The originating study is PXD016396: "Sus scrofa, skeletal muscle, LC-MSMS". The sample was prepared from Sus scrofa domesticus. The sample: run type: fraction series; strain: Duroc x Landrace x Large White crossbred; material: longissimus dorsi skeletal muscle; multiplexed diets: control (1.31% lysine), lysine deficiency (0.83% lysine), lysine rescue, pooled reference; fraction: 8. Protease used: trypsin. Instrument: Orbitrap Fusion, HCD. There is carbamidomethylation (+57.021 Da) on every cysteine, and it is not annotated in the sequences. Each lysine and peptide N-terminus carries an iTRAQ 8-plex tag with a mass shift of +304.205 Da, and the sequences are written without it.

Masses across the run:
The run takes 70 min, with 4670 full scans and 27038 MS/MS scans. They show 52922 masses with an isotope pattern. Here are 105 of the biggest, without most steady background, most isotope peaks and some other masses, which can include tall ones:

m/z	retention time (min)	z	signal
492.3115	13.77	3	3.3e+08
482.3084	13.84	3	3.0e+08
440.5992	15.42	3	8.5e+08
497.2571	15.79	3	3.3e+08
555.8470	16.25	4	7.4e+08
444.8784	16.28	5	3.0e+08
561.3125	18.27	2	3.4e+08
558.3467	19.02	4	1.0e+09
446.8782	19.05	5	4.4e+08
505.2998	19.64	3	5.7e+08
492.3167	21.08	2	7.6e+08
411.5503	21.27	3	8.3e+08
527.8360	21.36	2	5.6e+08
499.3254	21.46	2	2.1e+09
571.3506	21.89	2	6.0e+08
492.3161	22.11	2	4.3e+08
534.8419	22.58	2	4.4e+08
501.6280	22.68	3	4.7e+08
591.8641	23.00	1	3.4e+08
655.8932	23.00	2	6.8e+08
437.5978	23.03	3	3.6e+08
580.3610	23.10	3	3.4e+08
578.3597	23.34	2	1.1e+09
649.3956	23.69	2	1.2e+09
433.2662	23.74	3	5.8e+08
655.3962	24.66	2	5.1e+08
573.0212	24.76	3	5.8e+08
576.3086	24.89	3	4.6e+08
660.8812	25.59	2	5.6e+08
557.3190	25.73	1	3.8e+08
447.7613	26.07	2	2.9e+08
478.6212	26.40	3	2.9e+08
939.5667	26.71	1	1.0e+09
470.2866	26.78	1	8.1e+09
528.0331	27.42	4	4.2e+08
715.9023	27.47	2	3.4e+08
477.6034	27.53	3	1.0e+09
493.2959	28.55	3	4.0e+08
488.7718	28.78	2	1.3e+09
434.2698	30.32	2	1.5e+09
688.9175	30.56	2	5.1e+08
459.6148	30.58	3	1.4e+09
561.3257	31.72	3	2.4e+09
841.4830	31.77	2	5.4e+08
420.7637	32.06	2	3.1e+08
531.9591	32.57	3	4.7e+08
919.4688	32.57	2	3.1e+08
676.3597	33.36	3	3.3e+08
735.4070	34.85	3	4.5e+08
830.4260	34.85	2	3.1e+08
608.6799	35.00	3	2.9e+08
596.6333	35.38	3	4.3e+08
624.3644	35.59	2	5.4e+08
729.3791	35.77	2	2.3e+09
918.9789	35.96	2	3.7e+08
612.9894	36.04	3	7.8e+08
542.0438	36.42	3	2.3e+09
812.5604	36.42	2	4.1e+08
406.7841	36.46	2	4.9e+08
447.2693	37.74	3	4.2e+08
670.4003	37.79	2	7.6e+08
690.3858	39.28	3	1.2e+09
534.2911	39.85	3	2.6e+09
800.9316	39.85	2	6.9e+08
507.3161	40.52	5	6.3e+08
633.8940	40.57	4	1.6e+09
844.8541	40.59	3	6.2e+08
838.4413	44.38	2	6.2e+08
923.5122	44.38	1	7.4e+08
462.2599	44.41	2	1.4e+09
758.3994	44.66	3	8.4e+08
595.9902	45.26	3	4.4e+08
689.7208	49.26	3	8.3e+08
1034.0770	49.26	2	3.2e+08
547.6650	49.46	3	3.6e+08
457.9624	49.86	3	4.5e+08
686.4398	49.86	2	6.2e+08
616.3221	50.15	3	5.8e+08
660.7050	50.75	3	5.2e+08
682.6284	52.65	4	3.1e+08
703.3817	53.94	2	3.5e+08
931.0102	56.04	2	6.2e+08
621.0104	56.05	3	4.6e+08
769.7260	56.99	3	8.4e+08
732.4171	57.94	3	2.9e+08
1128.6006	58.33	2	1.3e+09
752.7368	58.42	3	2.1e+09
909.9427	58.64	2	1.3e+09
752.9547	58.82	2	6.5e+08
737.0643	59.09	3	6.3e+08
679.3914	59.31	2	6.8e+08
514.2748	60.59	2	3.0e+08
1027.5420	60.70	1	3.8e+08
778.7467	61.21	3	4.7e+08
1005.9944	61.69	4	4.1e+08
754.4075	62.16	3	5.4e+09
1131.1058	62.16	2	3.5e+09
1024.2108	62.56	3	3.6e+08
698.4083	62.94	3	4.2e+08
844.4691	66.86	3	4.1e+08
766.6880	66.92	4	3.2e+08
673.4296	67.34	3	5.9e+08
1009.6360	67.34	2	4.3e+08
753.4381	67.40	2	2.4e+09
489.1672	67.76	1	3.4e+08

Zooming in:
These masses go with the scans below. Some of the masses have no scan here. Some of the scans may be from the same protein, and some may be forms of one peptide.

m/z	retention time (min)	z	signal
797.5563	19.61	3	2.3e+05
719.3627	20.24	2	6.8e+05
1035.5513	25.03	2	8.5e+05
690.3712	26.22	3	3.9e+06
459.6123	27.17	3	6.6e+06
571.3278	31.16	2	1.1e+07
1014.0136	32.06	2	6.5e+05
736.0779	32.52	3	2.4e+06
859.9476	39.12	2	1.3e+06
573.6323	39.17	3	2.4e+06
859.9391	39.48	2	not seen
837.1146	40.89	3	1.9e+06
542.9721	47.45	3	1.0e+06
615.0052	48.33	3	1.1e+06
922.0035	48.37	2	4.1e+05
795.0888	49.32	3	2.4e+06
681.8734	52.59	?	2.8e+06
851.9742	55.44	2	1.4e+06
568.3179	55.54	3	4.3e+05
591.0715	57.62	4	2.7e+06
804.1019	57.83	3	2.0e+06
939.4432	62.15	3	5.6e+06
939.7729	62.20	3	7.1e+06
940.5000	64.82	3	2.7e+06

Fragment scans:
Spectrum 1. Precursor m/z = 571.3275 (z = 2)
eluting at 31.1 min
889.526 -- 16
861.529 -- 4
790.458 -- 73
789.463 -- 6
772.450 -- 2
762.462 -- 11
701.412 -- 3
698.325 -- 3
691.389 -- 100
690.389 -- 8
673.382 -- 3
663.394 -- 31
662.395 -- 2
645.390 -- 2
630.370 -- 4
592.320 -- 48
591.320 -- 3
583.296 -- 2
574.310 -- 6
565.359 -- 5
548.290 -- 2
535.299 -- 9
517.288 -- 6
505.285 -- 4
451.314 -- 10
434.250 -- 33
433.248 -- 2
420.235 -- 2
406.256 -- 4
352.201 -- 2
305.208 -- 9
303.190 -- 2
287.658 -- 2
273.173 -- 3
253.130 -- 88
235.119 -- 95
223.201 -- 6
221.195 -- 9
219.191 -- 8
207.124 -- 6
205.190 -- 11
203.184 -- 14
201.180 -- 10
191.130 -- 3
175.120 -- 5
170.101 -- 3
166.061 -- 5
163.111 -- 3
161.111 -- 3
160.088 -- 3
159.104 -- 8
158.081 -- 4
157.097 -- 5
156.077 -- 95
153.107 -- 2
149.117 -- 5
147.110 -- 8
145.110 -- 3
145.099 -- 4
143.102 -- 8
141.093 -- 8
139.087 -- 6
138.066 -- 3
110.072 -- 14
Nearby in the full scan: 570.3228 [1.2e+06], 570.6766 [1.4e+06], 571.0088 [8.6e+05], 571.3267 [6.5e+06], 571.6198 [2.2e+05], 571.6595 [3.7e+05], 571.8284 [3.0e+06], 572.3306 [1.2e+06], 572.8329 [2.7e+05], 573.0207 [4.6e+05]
Peptide: ETGVVVPH
Estimated probability: 99%
Annotated peaks: 691.389 b4; 235.119 y2-H2O; 156.077 y1; 253.130 y2; 790.458 b5; 592.320 b3; 434.250 b1; 663.394 a4; 889.526 b6; 110.072 immonium H; 762.462 a5; 535.299 b2; 690.389 y7-H2O; 517.288 b2-H2O; 574.310 b3-H2O; 157.097 internal GV; 861.529 a6; 406.256 a1; 673.382 b4-H2O; 138.066 y1-H2O; 772.450 b5-H2O; 352.201 y3

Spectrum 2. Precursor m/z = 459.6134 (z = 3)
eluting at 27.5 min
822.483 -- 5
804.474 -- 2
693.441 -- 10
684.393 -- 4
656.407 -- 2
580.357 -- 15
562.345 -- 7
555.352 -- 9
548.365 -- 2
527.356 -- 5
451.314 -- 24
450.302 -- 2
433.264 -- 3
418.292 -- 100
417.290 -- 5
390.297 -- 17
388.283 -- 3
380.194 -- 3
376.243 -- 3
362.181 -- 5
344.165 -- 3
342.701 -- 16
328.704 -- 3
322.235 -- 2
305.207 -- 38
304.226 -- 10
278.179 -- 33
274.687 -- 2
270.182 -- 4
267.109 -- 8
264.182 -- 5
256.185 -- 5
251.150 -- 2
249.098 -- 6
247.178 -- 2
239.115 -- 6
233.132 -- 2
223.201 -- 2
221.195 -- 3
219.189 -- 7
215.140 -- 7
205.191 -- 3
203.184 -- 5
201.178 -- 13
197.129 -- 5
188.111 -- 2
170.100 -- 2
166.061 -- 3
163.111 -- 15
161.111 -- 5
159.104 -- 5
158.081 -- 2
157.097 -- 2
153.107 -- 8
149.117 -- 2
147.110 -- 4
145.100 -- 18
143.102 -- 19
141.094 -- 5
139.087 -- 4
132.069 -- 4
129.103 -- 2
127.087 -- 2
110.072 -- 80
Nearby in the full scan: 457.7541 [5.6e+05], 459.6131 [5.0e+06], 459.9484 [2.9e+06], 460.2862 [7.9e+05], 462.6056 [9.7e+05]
Peptide: ANPPLEK
Estimated probability: 60%
Annotated peaks: 451.314 y1; 580.357 y2; 693.441 y3; 562.345 y2-H2O; 684.393 b4; 376.243 b1

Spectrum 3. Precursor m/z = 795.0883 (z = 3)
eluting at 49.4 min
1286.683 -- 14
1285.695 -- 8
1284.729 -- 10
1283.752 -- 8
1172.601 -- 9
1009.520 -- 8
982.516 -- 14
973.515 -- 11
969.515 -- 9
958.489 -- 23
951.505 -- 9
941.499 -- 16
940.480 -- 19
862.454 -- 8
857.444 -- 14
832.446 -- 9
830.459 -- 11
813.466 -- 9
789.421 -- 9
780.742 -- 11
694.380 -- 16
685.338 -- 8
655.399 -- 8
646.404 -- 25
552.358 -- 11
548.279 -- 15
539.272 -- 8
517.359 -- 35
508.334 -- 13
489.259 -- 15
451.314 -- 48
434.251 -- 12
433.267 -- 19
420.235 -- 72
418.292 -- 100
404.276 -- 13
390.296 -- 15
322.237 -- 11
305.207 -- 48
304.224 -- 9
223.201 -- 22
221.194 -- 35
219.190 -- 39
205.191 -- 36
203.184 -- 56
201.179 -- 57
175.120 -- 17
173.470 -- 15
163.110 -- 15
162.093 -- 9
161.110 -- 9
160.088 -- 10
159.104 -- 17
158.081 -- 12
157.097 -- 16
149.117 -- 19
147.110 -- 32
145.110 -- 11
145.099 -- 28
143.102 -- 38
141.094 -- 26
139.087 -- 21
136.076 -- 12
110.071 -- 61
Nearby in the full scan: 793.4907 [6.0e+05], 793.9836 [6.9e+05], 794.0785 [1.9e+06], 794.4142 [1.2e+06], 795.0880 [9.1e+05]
Peptide: QFNYTHICAGASAFGK with an M+3 precursor
Estimated probability: 99%
Annotated peaks: 110.071 immonium H; 451.314 y1; 958.489 b5; 433.267 b1; 940.480 b5-H2O; 694.380 b3; 548.279 b6^2+; 857.444 b4; 508.334 y2; 136.076 immonium Y; 434.251 y6-NH3^2+; 813.466 y5; 1172.601 y9; 1285.695 y10; 655.399 y3; 539.272 b6-H2O^2+

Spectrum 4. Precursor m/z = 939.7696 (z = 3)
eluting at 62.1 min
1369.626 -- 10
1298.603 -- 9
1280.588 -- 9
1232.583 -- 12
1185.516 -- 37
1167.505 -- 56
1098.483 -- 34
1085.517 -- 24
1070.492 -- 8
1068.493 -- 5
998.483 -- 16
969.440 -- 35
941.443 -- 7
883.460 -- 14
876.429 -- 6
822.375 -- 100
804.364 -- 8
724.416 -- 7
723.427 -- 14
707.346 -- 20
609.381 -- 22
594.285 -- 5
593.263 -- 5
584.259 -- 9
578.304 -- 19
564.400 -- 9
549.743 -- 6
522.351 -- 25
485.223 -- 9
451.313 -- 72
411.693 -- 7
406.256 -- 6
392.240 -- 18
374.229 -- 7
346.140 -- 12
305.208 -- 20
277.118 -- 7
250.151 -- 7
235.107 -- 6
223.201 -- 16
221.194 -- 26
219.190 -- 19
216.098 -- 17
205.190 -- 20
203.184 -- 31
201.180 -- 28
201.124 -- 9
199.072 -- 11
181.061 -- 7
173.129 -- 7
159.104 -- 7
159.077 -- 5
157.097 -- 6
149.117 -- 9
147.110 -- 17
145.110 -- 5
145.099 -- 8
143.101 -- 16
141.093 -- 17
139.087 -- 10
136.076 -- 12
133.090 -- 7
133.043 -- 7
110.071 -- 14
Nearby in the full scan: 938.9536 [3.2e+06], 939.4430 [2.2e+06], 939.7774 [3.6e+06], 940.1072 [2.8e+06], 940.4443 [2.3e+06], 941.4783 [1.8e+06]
Peptide: SGEEDFESLASQFSDCNSAK with an M+1 precursor
Estimated probability: 90%
Other possibilities: SGEEDFESLASQ[+0.9840]FSDCNSAK (10%)
Annotated peaks under the best match: 822.375 b5; 451.313 y1; 1167.505 b8-H2O; 1185.516 b8; 969.440 b6; 1098.483 b7; 522.351 y2; 1085.517 y7; 609.381 y3; 707.346 b4; 578.304 b3; 392.240 b1; 216.098 internal SQ; 998.483 y6; 723.427 y4; 883.460 y5; 1232.583 y8; 1369.626 b10; 1298.603 b9; 1280.588 b9-H2O; 201.124 internal SL; 804.364 b5-H2O; 1070.492 a7; 941.443 a6; 277.118 internal FE; 133.043 immonium C(cam); 173.129 internal SL-CO; 235.107 internal FS; 159.077 internal AS; 1068.493 y7-NH3

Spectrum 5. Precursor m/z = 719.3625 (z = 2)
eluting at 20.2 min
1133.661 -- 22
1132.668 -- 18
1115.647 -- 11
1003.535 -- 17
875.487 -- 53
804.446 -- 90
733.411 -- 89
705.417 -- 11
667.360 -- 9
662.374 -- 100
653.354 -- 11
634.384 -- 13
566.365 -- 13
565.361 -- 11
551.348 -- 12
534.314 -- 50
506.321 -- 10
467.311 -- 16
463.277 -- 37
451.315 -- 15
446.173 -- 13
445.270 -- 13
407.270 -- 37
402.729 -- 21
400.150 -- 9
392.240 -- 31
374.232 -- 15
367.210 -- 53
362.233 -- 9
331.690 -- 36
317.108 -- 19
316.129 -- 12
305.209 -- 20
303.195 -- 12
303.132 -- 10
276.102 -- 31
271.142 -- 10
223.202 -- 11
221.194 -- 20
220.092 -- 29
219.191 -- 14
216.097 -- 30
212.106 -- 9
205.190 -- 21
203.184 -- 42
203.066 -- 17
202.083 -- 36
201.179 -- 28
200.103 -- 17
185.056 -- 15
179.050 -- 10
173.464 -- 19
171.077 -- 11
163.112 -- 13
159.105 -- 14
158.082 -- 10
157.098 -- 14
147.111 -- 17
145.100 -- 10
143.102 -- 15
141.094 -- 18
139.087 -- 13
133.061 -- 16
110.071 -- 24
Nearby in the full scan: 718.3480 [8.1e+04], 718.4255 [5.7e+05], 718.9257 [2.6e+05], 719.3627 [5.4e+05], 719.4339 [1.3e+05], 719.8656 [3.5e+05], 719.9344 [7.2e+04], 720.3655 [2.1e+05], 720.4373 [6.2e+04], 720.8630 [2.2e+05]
Peptide: SAAQAAAQTNSN
Estimated probability: 99%
Annotated peaks: 662.374 b4; 804.446 b6; 733.411 b5; 875.487 b7; 534.314 b3; 463.277 b2; 202.083 y2-H2O; 392.240 b1; 216.097 internal TN; 220.092 y2; 305.209 cleaved tag; 317.108 y3-NH3; 200.103 internal AQ; 203.066 y2-NH3; 1003.535 b8; 133.061 y1; 445.270 b2-H2O; 316.129 y3-H2O; 705.417 a5; 506.321 a3

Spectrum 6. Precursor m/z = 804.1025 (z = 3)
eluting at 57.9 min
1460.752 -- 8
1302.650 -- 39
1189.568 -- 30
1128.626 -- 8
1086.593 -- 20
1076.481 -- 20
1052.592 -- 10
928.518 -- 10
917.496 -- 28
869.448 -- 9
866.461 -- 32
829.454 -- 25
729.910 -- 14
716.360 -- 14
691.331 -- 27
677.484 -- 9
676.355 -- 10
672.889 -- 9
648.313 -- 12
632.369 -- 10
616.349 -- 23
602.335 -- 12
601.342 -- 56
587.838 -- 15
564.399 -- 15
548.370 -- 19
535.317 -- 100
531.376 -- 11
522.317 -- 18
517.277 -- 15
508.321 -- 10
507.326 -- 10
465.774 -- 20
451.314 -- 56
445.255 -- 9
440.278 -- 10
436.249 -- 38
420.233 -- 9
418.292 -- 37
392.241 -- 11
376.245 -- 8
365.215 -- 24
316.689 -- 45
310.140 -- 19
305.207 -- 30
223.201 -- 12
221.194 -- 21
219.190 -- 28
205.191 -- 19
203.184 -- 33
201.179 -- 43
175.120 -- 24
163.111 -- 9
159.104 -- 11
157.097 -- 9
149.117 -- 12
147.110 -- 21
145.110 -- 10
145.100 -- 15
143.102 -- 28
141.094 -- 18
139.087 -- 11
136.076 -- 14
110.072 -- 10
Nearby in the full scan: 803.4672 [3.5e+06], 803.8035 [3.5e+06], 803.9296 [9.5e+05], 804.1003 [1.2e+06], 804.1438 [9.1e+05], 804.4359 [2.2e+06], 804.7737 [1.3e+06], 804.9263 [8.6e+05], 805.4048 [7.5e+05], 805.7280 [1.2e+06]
Peptide: MVPPPPQTTAGTVLDGVNVGR
Estimated probability: 99%
Annotated peaks: 535.317 b2; 601.342 y6; 436.249 b1; 829.454 y8; 175.120 y1; 1086.593 y11; 517.277 internal PPPPQ; 716.360 y7; 928.518 y9; 507.326 a2; 632.369 b3; 445.255 y4

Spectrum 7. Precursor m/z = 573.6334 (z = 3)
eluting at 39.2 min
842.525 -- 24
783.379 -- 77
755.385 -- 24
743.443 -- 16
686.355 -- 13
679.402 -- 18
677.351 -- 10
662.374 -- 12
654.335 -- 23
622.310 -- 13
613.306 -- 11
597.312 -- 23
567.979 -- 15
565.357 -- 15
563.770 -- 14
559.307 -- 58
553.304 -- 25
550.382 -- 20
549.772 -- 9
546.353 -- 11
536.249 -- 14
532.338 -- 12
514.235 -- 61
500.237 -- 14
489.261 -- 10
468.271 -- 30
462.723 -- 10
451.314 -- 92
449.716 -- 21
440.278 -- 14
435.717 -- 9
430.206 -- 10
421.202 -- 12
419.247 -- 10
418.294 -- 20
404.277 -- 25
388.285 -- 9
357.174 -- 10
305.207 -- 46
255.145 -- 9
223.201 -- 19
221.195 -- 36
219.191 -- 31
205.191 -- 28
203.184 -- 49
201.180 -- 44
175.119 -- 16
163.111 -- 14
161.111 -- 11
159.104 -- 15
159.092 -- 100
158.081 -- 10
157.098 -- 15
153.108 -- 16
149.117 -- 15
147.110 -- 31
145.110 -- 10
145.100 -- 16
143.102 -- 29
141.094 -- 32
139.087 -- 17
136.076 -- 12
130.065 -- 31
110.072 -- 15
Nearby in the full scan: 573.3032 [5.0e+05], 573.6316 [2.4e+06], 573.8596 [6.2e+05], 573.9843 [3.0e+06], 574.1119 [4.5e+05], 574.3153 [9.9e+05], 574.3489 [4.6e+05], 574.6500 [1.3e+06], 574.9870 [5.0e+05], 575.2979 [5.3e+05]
Peptide: YEGEWANNK
Estimated probability: 99%
Annotated peaks: 159.092 immonium W; 451.314 y1; 783.379 b4; 468.271 b1; 755.385 a4; 654.335 b3; 597.312 b2; 679.402 y3; 565.357 y2; 440.278 a1; 662.374 y3-NH3; 136.076 immonium Y

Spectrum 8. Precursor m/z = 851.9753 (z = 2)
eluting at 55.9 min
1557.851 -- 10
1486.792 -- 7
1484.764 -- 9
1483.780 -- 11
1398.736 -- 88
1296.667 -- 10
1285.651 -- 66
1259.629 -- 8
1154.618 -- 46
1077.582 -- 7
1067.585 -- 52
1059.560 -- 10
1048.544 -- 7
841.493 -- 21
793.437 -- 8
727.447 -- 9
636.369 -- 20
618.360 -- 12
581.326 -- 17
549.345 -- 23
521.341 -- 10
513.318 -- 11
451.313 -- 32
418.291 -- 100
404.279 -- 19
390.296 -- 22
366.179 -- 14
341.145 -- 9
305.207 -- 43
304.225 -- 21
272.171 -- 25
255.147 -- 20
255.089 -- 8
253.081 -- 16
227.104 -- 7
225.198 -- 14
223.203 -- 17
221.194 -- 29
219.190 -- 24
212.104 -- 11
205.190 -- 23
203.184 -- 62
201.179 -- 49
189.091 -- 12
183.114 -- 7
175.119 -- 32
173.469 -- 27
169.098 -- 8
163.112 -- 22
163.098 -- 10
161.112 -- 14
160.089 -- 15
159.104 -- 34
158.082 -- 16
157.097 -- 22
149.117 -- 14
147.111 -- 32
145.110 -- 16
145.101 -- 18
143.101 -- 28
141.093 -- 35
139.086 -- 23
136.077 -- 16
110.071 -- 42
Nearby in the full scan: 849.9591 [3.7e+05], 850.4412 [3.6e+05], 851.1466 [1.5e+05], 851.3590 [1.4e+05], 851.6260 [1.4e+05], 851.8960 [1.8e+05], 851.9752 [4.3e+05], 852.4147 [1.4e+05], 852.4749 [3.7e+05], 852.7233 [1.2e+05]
Peptide: LMSPENTLLQPR
Estimated probability: 99%
Annotated peaks: 418.291 b1; 1285.651 y11; 1067.585 y9; 1154.618 y10; 175.119 y1; 272.171 y2; 549.345 b2; 390.296 a1; 841.493 y7; 255.147 y2-NH3; 636.369 b3; 618.360 b3-H2O; 513.318 y4; 521.341 a2; 1059.560 b7-H2O; 727.447 y6; 341.145 internal PEN

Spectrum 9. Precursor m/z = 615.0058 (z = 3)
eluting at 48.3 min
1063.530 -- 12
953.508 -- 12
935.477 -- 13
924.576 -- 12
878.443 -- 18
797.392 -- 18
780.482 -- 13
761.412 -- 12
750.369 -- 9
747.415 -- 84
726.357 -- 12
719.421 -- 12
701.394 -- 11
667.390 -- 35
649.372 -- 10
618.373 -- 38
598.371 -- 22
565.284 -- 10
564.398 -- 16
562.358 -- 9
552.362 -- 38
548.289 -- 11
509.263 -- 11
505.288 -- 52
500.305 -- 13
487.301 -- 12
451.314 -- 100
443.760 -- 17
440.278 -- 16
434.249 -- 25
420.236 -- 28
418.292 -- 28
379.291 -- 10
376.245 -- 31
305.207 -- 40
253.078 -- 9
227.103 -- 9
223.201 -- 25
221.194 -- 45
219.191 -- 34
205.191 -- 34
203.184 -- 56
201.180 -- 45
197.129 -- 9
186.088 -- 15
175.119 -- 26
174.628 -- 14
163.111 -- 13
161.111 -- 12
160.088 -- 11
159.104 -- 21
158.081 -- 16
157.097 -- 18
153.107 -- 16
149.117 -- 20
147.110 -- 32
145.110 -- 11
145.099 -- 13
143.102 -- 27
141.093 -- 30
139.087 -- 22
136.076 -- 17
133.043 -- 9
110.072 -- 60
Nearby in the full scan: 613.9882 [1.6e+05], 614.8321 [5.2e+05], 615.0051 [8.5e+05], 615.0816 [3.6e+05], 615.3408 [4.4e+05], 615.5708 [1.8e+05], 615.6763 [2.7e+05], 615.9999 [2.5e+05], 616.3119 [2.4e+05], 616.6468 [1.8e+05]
Peptide: AELEMGQLDTK
Estimated probability: 99%
Annotated peaks: 451.314 y1; 747.415 b4; 505.288 b2; 552.362 y2; 618.373 b3; 667.390 y3; 376.245 b1; 878.443 b5; 935.477 b6; 780.482 y4; 1063.530 b7; 719.421 a4; 649.372 y3-H2O

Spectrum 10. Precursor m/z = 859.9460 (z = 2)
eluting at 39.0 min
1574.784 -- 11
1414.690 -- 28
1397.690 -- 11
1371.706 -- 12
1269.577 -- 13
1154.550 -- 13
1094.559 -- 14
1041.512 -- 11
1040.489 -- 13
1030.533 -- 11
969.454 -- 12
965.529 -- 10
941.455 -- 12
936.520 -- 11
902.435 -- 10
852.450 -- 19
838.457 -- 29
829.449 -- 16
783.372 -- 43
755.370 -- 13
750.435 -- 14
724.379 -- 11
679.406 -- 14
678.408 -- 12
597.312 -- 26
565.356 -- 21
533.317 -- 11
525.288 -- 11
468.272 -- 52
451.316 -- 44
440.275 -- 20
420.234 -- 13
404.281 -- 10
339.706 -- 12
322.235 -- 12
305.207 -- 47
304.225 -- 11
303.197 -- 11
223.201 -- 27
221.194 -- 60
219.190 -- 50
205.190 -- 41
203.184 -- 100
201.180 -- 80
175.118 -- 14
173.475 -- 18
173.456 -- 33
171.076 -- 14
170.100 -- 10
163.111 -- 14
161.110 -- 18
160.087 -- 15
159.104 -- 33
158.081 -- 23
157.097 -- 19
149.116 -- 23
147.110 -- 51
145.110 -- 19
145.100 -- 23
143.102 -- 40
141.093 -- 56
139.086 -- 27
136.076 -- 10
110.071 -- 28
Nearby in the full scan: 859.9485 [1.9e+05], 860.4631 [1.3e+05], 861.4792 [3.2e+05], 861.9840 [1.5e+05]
The same neutral mass as scan 7, in a different charge state and at about the same time. Shared peaks include scan 7's b1, b2, b4, y1, y2 and y3.
Peptide: YEGEWANNK
Estimated probability: 99%
Annotated peaks: 468.272 b1; 451.316 y1; 783.372 b4; 597.312 b2; 565.356 y2; 440.275 a1; 750.435 y4; 679.406 y3; 1154.550 b7; 1040.489 b6; 969.454 b5; 941.455 a5; 936.520 y5; 136.076 immonium Y

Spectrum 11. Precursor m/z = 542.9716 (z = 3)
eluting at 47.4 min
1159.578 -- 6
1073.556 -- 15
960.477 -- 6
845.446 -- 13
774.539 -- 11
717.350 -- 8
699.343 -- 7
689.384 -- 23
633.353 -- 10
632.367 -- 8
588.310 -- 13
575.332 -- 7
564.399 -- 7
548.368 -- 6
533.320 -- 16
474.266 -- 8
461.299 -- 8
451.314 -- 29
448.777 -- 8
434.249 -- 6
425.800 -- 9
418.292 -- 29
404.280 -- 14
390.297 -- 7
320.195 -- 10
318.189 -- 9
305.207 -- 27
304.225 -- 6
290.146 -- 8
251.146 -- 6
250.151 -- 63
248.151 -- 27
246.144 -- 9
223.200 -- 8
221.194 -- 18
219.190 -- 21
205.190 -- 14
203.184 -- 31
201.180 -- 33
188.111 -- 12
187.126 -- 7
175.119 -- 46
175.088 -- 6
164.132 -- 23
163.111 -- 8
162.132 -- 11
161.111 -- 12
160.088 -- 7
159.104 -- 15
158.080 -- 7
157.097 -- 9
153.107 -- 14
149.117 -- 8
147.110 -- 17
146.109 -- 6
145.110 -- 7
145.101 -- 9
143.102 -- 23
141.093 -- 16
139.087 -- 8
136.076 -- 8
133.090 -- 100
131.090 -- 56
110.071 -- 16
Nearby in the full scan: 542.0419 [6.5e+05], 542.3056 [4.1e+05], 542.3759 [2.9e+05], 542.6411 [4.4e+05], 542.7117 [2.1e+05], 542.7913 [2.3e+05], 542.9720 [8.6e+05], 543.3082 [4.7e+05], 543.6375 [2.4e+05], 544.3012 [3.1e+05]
Peptide: unidentified

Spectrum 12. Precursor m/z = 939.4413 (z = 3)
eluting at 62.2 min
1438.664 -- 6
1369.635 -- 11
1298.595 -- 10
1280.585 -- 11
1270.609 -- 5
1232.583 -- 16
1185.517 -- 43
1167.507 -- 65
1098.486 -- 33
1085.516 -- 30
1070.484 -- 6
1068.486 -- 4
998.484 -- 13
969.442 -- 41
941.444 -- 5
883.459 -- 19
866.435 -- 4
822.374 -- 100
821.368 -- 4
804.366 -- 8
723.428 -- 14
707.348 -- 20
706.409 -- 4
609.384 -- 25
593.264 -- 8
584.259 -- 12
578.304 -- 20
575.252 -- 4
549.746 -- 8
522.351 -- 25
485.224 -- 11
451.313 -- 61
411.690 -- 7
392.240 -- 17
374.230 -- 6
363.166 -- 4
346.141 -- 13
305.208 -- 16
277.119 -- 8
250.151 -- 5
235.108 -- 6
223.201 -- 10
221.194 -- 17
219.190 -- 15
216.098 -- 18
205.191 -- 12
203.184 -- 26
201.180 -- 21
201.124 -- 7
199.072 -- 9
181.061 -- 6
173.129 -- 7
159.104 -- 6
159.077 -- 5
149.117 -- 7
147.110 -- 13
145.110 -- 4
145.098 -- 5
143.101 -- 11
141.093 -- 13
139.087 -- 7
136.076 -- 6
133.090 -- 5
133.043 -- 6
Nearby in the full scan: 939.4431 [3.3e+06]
Peptide: SGEEDFESLASQFSDCNSAK
Estimated probability: 99%
Annotated peaks: 822.374 b5; 1167.507 b8-H2O; 451.313 y1; 1185.517 b8; 969.442 b6; 1098.486 b7; 1085.516 y7; 522.351 y2; 609.384 y3; 578.304 b3; 707.348 b4; 883.459 y5; 216.098 internal SQ; 392.240 b1; 1232.583 y8; 305.208 cleaved tag; 723.428 y4; 998.484 y6; 1369.635 b10; 1280.585 b9-H2O; 1298.595 b9; 277.119 internal FE; 804.366 b5-H2O; 201.124 internal SL; 173.129 internal SL-CO; 235.108 internal FS; 1070.484 a7; 1438.664 b11-H2O; 133.043 immonium C(cam); 941.444 a6; 159.077 internal AS; 1270.609 a9; 1068.486 y7-NH3; 866.435 y5-NH3; 363.166 internal SQF

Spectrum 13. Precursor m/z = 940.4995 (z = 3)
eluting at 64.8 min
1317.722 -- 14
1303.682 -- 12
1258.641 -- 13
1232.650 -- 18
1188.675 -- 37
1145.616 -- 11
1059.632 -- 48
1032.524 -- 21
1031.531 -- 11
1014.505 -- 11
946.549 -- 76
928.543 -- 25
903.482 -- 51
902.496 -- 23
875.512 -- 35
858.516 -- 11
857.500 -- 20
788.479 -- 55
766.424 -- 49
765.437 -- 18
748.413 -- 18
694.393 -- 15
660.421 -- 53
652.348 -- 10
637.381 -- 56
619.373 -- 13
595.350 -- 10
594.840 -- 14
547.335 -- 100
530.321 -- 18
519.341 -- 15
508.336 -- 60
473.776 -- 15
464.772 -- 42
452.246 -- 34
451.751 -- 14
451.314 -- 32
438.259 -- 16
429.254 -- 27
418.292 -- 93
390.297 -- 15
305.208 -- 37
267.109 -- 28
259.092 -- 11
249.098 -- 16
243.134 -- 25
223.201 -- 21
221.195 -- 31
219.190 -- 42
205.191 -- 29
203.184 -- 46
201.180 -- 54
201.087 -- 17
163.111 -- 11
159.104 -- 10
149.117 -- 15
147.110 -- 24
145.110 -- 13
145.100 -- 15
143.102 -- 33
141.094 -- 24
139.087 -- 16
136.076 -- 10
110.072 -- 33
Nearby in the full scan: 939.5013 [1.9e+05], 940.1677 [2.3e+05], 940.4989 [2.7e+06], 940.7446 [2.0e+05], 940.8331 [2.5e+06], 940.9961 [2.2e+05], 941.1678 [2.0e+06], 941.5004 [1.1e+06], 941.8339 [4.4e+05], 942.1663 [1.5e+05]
Peptide: SPPERTSLGSAGGEELAQAPPPPLR with an M+1 precursor
Estimated probability: 15%
Other possibilities: FGVQVDRVDQS[-18.0106]AVGFEYQGK (10%); FGVQVDRVD[-18.0106]QSAVGFEYQGK (10%); FGVQVDRVDQSAVGFE[-18.0106]YQGK (5%)
Annotated peaks under the best match: 946.549 y9; 1059.632 y10; 1188.675 y11; 875.512 y8; 530.321 y10^2+; 438.259 y8^2+; 473.776 y9^2+; 1317.722 y12; 594.840 y11^2+

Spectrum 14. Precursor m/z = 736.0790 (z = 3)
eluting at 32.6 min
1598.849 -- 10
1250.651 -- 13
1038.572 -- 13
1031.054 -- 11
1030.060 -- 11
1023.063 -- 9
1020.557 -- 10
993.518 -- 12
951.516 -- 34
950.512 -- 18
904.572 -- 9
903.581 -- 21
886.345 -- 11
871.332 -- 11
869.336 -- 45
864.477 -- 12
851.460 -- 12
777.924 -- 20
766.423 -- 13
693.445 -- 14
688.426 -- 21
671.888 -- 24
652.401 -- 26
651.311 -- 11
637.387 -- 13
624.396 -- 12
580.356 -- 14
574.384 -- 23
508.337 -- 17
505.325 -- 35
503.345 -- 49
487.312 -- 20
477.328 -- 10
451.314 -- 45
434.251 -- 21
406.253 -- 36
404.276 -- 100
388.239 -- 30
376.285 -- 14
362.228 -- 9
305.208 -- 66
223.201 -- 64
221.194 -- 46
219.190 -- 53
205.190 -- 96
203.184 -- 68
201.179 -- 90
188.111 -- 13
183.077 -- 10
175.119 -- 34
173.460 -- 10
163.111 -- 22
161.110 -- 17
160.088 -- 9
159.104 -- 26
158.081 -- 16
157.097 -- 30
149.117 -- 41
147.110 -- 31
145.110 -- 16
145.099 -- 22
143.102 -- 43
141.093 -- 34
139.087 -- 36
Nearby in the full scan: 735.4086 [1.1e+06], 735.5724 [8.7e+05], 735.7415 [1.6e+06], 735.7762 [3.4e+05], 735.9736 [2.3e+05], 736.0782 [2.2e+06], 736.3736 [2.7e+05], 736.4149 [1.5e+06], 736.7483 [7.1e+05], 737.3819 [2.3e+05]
Peptide: TVFPDGSKEEGK
Estimated probability: 99%
Annotated peaks: 305.208 cleaved tag; 451.314 y1; 406.253 b1; 505.325 b2; 652.401 b3; 671.888 y7^2+; 487.312 b2-H2O; 777.924 y9^2+; 508.337 y2; 637.387 y3; 766.423 y4; 851.460 y10^2+; 864.477 b5; 624.396 a3; 477.328 a2

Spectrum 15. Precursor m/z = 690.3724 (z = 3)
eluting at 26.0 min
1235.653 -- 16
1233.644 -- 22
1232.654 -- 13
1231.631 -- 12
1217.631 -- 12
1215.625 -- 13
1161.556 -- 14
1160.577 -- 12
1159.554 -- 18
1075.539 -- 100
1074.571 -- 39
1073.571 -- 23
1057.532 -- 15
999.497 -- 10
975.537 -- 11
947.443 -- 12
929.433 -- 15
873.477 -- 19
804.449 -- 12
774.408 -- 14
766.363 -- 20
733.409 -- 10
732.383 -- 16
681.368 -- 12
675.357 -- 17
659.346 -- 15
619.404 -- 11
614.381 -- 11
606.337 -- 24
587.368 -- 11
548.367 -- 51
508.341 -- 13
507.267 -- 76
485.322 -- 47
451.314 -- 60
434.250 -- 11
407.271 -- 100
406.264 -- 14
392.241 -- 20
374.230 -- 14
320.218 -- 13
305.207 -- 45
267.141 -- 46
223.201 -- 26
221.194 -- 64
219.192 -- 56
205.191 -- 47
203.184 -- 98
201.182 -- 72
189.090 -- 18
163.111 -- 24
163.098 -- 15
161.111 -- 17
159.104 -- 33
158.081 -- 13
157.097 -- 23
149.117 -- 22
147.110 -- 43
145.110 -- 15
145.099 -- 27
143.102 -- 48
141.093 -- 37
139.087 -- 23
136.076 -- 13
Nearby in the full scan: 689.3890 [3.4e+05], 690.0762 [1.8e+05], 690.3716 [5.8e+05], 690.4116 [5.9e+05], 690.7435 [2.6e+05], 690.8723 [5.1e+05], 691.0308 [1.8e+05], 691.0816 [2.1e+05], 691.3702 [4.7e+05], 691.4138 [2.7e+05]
Compared with scan 5, this peptide measures about 631.38 Da heavier. The peaks in common include that scan's b1, b5 and b6.
Peptide: SAAQAAAQTNSNAAGK
Estimated probability: 90%
Annotated peaks: 451.314 y1; 392.241 b1; 508.341 y2; 804.449 b6; 733.409 b5

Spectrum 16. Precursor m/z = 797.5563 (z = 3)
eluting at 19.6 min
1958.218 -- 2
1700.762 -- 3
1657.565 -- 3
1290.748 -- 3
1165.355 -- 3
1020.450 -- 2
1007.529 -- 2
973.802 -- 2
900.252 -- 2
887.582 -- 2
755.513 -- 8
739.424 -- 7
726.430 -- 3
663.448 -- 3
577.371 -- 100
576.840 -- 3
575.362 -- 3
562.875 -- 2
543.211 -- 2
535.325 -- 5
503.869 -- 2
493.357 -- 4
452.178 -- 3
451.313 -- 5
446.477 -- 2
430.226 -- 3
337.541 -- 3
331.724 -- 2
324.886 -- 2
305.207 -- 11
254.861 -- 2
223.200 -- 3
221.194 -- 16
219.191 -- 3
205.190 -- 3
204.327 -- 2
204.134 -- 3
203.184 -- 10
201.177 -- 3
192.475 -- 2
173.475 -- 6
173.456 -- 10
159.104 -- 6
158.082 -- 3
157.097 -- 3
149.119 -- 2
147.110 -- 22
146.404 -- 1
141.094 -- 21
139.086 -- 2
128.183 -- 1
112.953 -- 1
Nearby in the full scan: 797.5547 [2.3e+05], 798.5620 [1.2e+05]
Peptide: unknown

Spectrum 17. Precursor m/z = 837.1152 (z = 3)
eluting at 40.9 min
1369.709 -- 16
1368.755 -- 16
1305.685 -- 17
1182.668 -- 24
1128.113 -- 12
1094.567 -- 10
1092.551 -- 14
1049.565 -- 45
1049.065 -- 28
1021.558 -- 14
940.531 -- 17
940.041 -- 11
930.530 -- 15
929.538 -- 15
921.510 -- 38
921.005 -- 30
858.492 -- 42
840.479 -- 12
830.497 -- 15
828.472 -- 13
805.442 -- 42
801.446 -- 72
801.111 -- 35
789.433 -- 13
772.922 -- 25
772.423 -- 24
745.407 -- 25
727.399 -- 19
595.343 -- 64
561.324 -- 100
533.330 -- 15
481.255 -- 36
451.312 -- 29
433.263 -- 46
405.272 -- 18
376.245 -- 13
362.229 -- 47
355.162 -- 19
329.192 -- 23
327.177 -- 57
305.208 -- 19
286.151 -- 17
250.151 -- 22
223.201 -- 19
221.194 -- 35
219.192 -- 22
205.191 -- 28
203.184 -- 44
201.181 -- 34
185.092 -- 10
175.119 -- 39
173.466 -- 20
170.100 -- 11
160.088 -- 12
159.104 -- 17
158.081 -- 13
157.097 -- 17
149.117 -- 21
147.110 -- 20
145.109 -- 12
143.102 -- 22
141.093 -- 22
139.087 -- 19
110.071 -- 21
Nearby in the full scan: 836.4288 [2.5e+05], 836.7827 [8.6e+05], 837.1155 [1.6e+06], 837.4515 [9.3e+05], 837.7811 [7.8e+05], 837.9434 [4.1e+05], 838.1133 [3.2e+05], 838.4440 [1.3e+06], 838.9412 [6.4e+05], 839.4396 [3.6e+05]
Peptide: unknown

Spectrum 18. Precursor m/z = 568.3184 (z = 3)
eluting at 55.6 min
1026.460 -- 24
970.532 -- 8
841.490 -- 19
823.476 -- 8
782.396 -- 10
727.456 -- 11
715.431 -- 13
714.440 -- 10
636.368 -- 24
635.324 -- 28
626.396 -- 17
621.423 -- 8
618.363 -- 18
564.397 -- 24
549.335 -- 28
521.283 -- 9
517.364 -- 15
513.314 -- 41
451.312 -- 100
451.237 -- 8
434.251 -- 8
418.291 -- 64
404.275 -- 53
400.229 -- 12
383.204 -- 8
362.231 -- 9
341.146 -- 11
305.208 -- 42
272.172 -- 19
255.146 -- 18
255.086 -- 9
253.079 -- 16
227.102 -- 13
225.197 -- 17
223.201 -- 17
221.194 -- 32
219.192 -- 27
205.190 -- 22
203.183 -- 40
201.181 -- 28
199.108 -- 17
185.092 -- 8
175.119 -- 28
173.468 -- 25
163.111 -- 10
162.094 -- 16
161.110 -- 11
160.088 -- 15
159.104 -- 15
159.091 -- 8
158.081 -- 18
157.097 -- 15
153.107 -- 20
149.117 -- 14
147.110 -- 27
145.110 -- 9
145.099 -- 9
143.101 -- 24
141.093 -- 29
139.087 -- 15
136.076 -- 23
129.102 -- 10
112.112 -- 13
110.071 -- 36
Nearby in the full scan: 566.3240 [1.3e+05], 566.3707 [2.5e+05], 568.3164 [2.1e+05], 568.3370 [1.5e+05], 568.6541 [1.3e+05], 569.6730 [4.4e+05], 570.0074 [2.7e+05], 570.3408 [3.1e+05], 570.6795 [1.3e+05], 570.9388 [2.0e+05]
Same neutral mass as scan 8, at another charge and at about the same time. The peaks in common include scan 8's b1, b2, b3, y1, y2, y4 and y7.
Peptide: LMSPENTLLQPR
Estimated probability: 99%
Annotated peaks: 418.291 b1; 513.314 y4; 549.335 b2; 175.119 y1; 636.368 b3; 272.172 y2; 841.490 y7; 618.363 b3-H2O; 255.146 y2-NH3; 626.396 y5; 400.229 y3; 341.146 internal PEN; 823.476 y7-H2O; 383.204 y3-NH3; 970.532 y8

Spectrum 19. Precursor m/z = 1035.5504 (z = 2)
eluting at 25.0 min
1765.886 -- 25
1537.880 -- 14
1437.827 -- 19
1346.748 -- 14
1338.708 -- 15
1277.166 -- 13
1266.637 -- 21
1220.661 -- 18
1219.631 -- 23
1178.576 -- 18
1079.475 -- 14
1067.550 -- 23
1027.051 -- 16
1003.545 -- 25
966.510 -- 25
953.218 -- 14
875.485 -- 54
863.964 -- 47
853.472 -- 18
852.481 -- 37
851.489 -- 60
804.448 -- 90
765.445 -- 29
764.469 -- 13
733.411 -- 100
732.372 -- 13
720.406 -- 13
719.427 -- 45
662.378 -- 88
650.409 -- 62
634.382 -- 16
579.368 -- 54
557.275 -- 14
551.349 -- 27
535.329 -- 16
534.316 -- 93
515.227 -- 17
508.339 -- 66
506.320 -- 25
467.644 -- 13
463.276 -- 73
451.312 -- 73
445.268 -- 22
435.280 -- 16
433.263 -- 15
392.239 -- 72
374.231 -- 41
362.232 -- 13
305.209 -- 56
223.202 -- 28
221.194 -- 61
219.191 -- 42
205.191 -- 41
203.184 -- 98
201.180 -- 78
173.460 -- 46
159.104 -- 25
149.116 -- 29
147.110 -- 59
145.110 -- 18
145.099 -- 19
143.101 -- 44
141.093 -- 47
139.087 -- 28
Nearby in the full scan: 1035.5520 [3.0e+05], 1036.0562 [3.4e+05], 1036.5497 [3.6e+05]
Compared with scan 15, this peptide measures about 0.99 Da heavier. The peaks in common include scan 15's b1, b5, b6, y1 and y2.
Peptide: SAAQAAAQTN[+0.9840]SNAAGK
Estimated probability: 75%
Other possibilities: SAAQAAAQTNSN[+0.9840]AAGK (25%)
Annotated peaks under the best match: 733.411 b5; 534.316 b3; 804.448 b6; 662.378 b4; 451.312 y1; 463.276 b2; 392.239 b1; 508.339 y2; 650.409 y4; 851.489 y6; 305.209 cleaved tag; 875.485 b7; 579.368 y3; 506.320 a3; 966.510 y7; 1003.545 b8; 1219.631 b10; 1067.550 y8; 445.268 b2-H2O; 1266.637 y10; 1178.576 y9-NH3; 1027.051 prec-NH3^2+; 435.280 a2; 634.382 a4; 764.469 y5

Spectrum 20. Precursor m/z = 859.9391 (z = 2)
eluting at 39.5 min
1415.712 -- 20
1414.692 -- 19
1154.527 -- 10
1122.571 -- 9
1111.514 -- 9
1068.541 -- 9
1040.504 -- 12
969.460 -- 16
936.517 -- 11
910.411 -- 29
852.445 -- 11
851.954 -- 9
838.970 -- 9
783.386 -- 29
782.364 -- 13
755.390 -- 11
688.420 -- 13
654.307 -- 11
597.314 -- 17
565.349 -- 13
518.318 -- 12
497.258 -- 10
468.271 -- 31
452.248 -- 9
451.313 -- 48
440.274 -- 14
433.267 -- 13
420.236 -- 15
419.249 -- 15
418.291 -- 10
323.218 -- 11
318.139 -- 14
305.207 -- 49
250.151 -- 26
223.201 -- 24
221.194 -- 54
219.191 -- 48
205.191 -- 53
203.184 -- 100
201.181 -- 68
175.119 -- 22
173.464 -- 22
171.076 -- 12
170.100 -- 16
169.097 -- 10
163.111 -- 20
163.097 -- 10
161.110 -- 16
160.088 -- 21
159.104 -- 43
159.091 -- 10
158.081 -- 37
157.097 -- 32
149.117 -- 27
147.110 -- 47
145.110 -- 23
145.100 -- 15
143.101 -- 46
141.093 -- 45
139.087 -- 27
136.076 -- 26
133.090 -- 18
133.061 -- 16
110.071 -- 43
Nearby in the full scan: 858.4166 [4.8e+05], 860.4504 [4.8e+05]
The same precursor as scan 10. Shared peaks include that scan's b2, b4, b5, b6, b7, y1, y2 and y5.
Peptide: YEGEWANNK
Estimated probability: 90%
Annotated peaks: 451.313 y1; 468.271 b1; 783.386 b4; 136.076 immonium Y; 597.314 b2; 969.460 b5; 440.274 a1; 565.349 y2; 1040.504 b6; 936.517 y5; 1154.527 b7; 159.091 immonium W; 1122.571 y7

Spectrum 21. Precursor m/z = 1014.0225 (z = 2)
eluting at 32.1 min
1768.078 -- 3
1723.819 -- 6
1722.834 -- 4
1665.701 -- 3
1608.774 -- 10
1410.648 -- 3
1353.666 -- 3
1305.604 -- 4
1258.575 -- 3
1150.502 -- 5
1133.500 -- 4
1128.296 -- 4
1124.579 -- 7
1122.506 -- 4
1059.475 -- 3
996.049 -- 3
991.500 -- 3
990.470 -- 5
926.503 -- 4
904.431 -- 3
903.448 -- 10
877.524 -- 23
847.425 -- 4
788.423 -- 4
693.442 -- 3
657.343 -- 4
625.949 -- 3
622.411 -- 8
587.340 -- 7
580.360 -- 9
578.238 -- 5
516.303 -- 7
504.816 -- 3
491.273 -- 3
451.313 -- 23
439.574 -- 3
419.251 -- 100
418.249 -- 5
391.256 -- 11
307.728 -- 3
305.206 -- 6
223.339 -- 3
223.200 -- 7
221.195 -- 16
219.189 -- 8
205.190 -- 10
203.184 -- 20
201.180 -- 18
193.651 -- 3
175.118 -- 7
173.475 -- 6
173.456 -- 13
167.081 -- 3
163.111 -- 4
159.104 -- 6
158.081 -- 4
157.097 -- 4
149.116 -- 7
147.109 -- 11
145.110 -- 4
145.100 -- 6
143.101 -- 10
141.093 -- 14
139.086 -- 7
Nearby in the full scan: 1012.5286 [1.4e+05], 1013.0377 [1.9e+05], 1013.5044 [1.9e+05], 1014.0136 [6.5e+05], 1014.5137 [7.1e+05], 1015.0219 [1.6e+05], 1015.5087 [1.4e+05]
Peptide: NPASNDSCPSLEK
Estimated probability: 99%
Annotated peaks: 419.251 b1; 451.313 y1; 877.524 y5; 391.256 a1; 903.448 b6; 1608.774 y12; 580.360 y2; 1124.579 y7; 587.340 b3; 516.303 b2; 1150.502 b8; 990.470 b7; 1122.506 a8; 788.423 b5; 657.343 b4-NH3; 1133.500 b8-NH3; 1353.666 y9; 693.442 y3

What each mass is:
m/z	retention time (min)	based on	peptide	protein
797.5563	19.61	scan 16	unlabelled	-
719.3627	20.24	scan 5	SAAQAAAQTNSN	SERBP1
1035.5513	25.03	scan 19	SAAQAAAQTN[+0.9840]SNAAGK (site uncertain)	SERBP1
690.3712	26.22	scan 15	SAAQAAAQTNSNAAGK	SERBP1
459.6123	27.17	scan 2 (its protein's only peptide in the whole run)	ANPPLEK (uncertain)	CTTN, if the peptide is right (rests on one peptide)
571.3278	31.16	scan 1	ETGVVVPH	JPH1
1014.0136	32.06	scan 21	NPASNDSCPSLEK	JPH1
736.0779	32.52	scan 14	TVFPDGSKEEGK	JPH1
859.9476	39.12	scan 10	YEGEWANNK	JPH1
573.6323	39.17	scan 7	YEGEWANNK	JPH1
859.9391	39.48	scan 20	YEGEWANNK	JPH1
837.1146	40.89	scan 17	unlabelled	-
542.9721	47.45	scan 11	unlabelled	-
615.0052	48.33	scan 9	AELEMGQLDTK	SVIL
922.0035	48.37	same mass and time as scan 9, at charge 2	AELEMGQLDTK	SVIL
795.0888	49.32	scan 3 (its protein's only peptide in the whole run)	QFNYTHICAGASAFGK with an M+3 precursor	ETFA (rests on one peptide)
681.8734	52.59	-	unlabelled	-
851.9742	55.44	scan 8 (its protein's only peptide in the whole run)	LMSPENTLLQPR	DEPTOR (rests on one peptide)
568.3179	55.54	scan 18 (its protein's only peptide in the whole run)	LMSPENTLLQPR	DEPTOR (rests on one peptide)
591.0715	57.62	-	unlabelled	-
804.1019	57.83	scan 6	MVPPPPQTTAGTVLDGVNVGR	SVIL
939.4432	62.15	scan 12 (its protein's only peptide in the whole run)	SGEEDFESLASQFSDCNSAK	PIN1 (rests on one peptide)
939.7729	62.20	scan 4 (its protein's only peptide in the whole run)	SGEEDFESLASQFSDCNSAK with an M+1 precursor	PIN1 (rests on one peptide)
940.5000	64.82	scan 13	SPPERTSLGSAGGEELAQAPPPPLR with an M+1 precursor (only a guess)	-

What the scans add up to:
- Scans 1, 7, 10, 14, 20 and 21: 4 peptides of Junctophilin (JPH1, A0A8D1FWG6). These scans cover residues 304-312, 319-330, 517-524 and 614-626 of its 656 residues.
- Scans 5, 15 and 19: 2 peptides of SERPINE1 mRNA binding protein 1 (SERBP1, A0A0B8RT83). These scans cover residues 53-68 of its 407 residues.
- Scans 6 and 9: 2 peptides of Supervillin (SVIL, A0A8D1RTJ4). These scans cover residues 622-632 and 1742-1762 of its 2242 residues.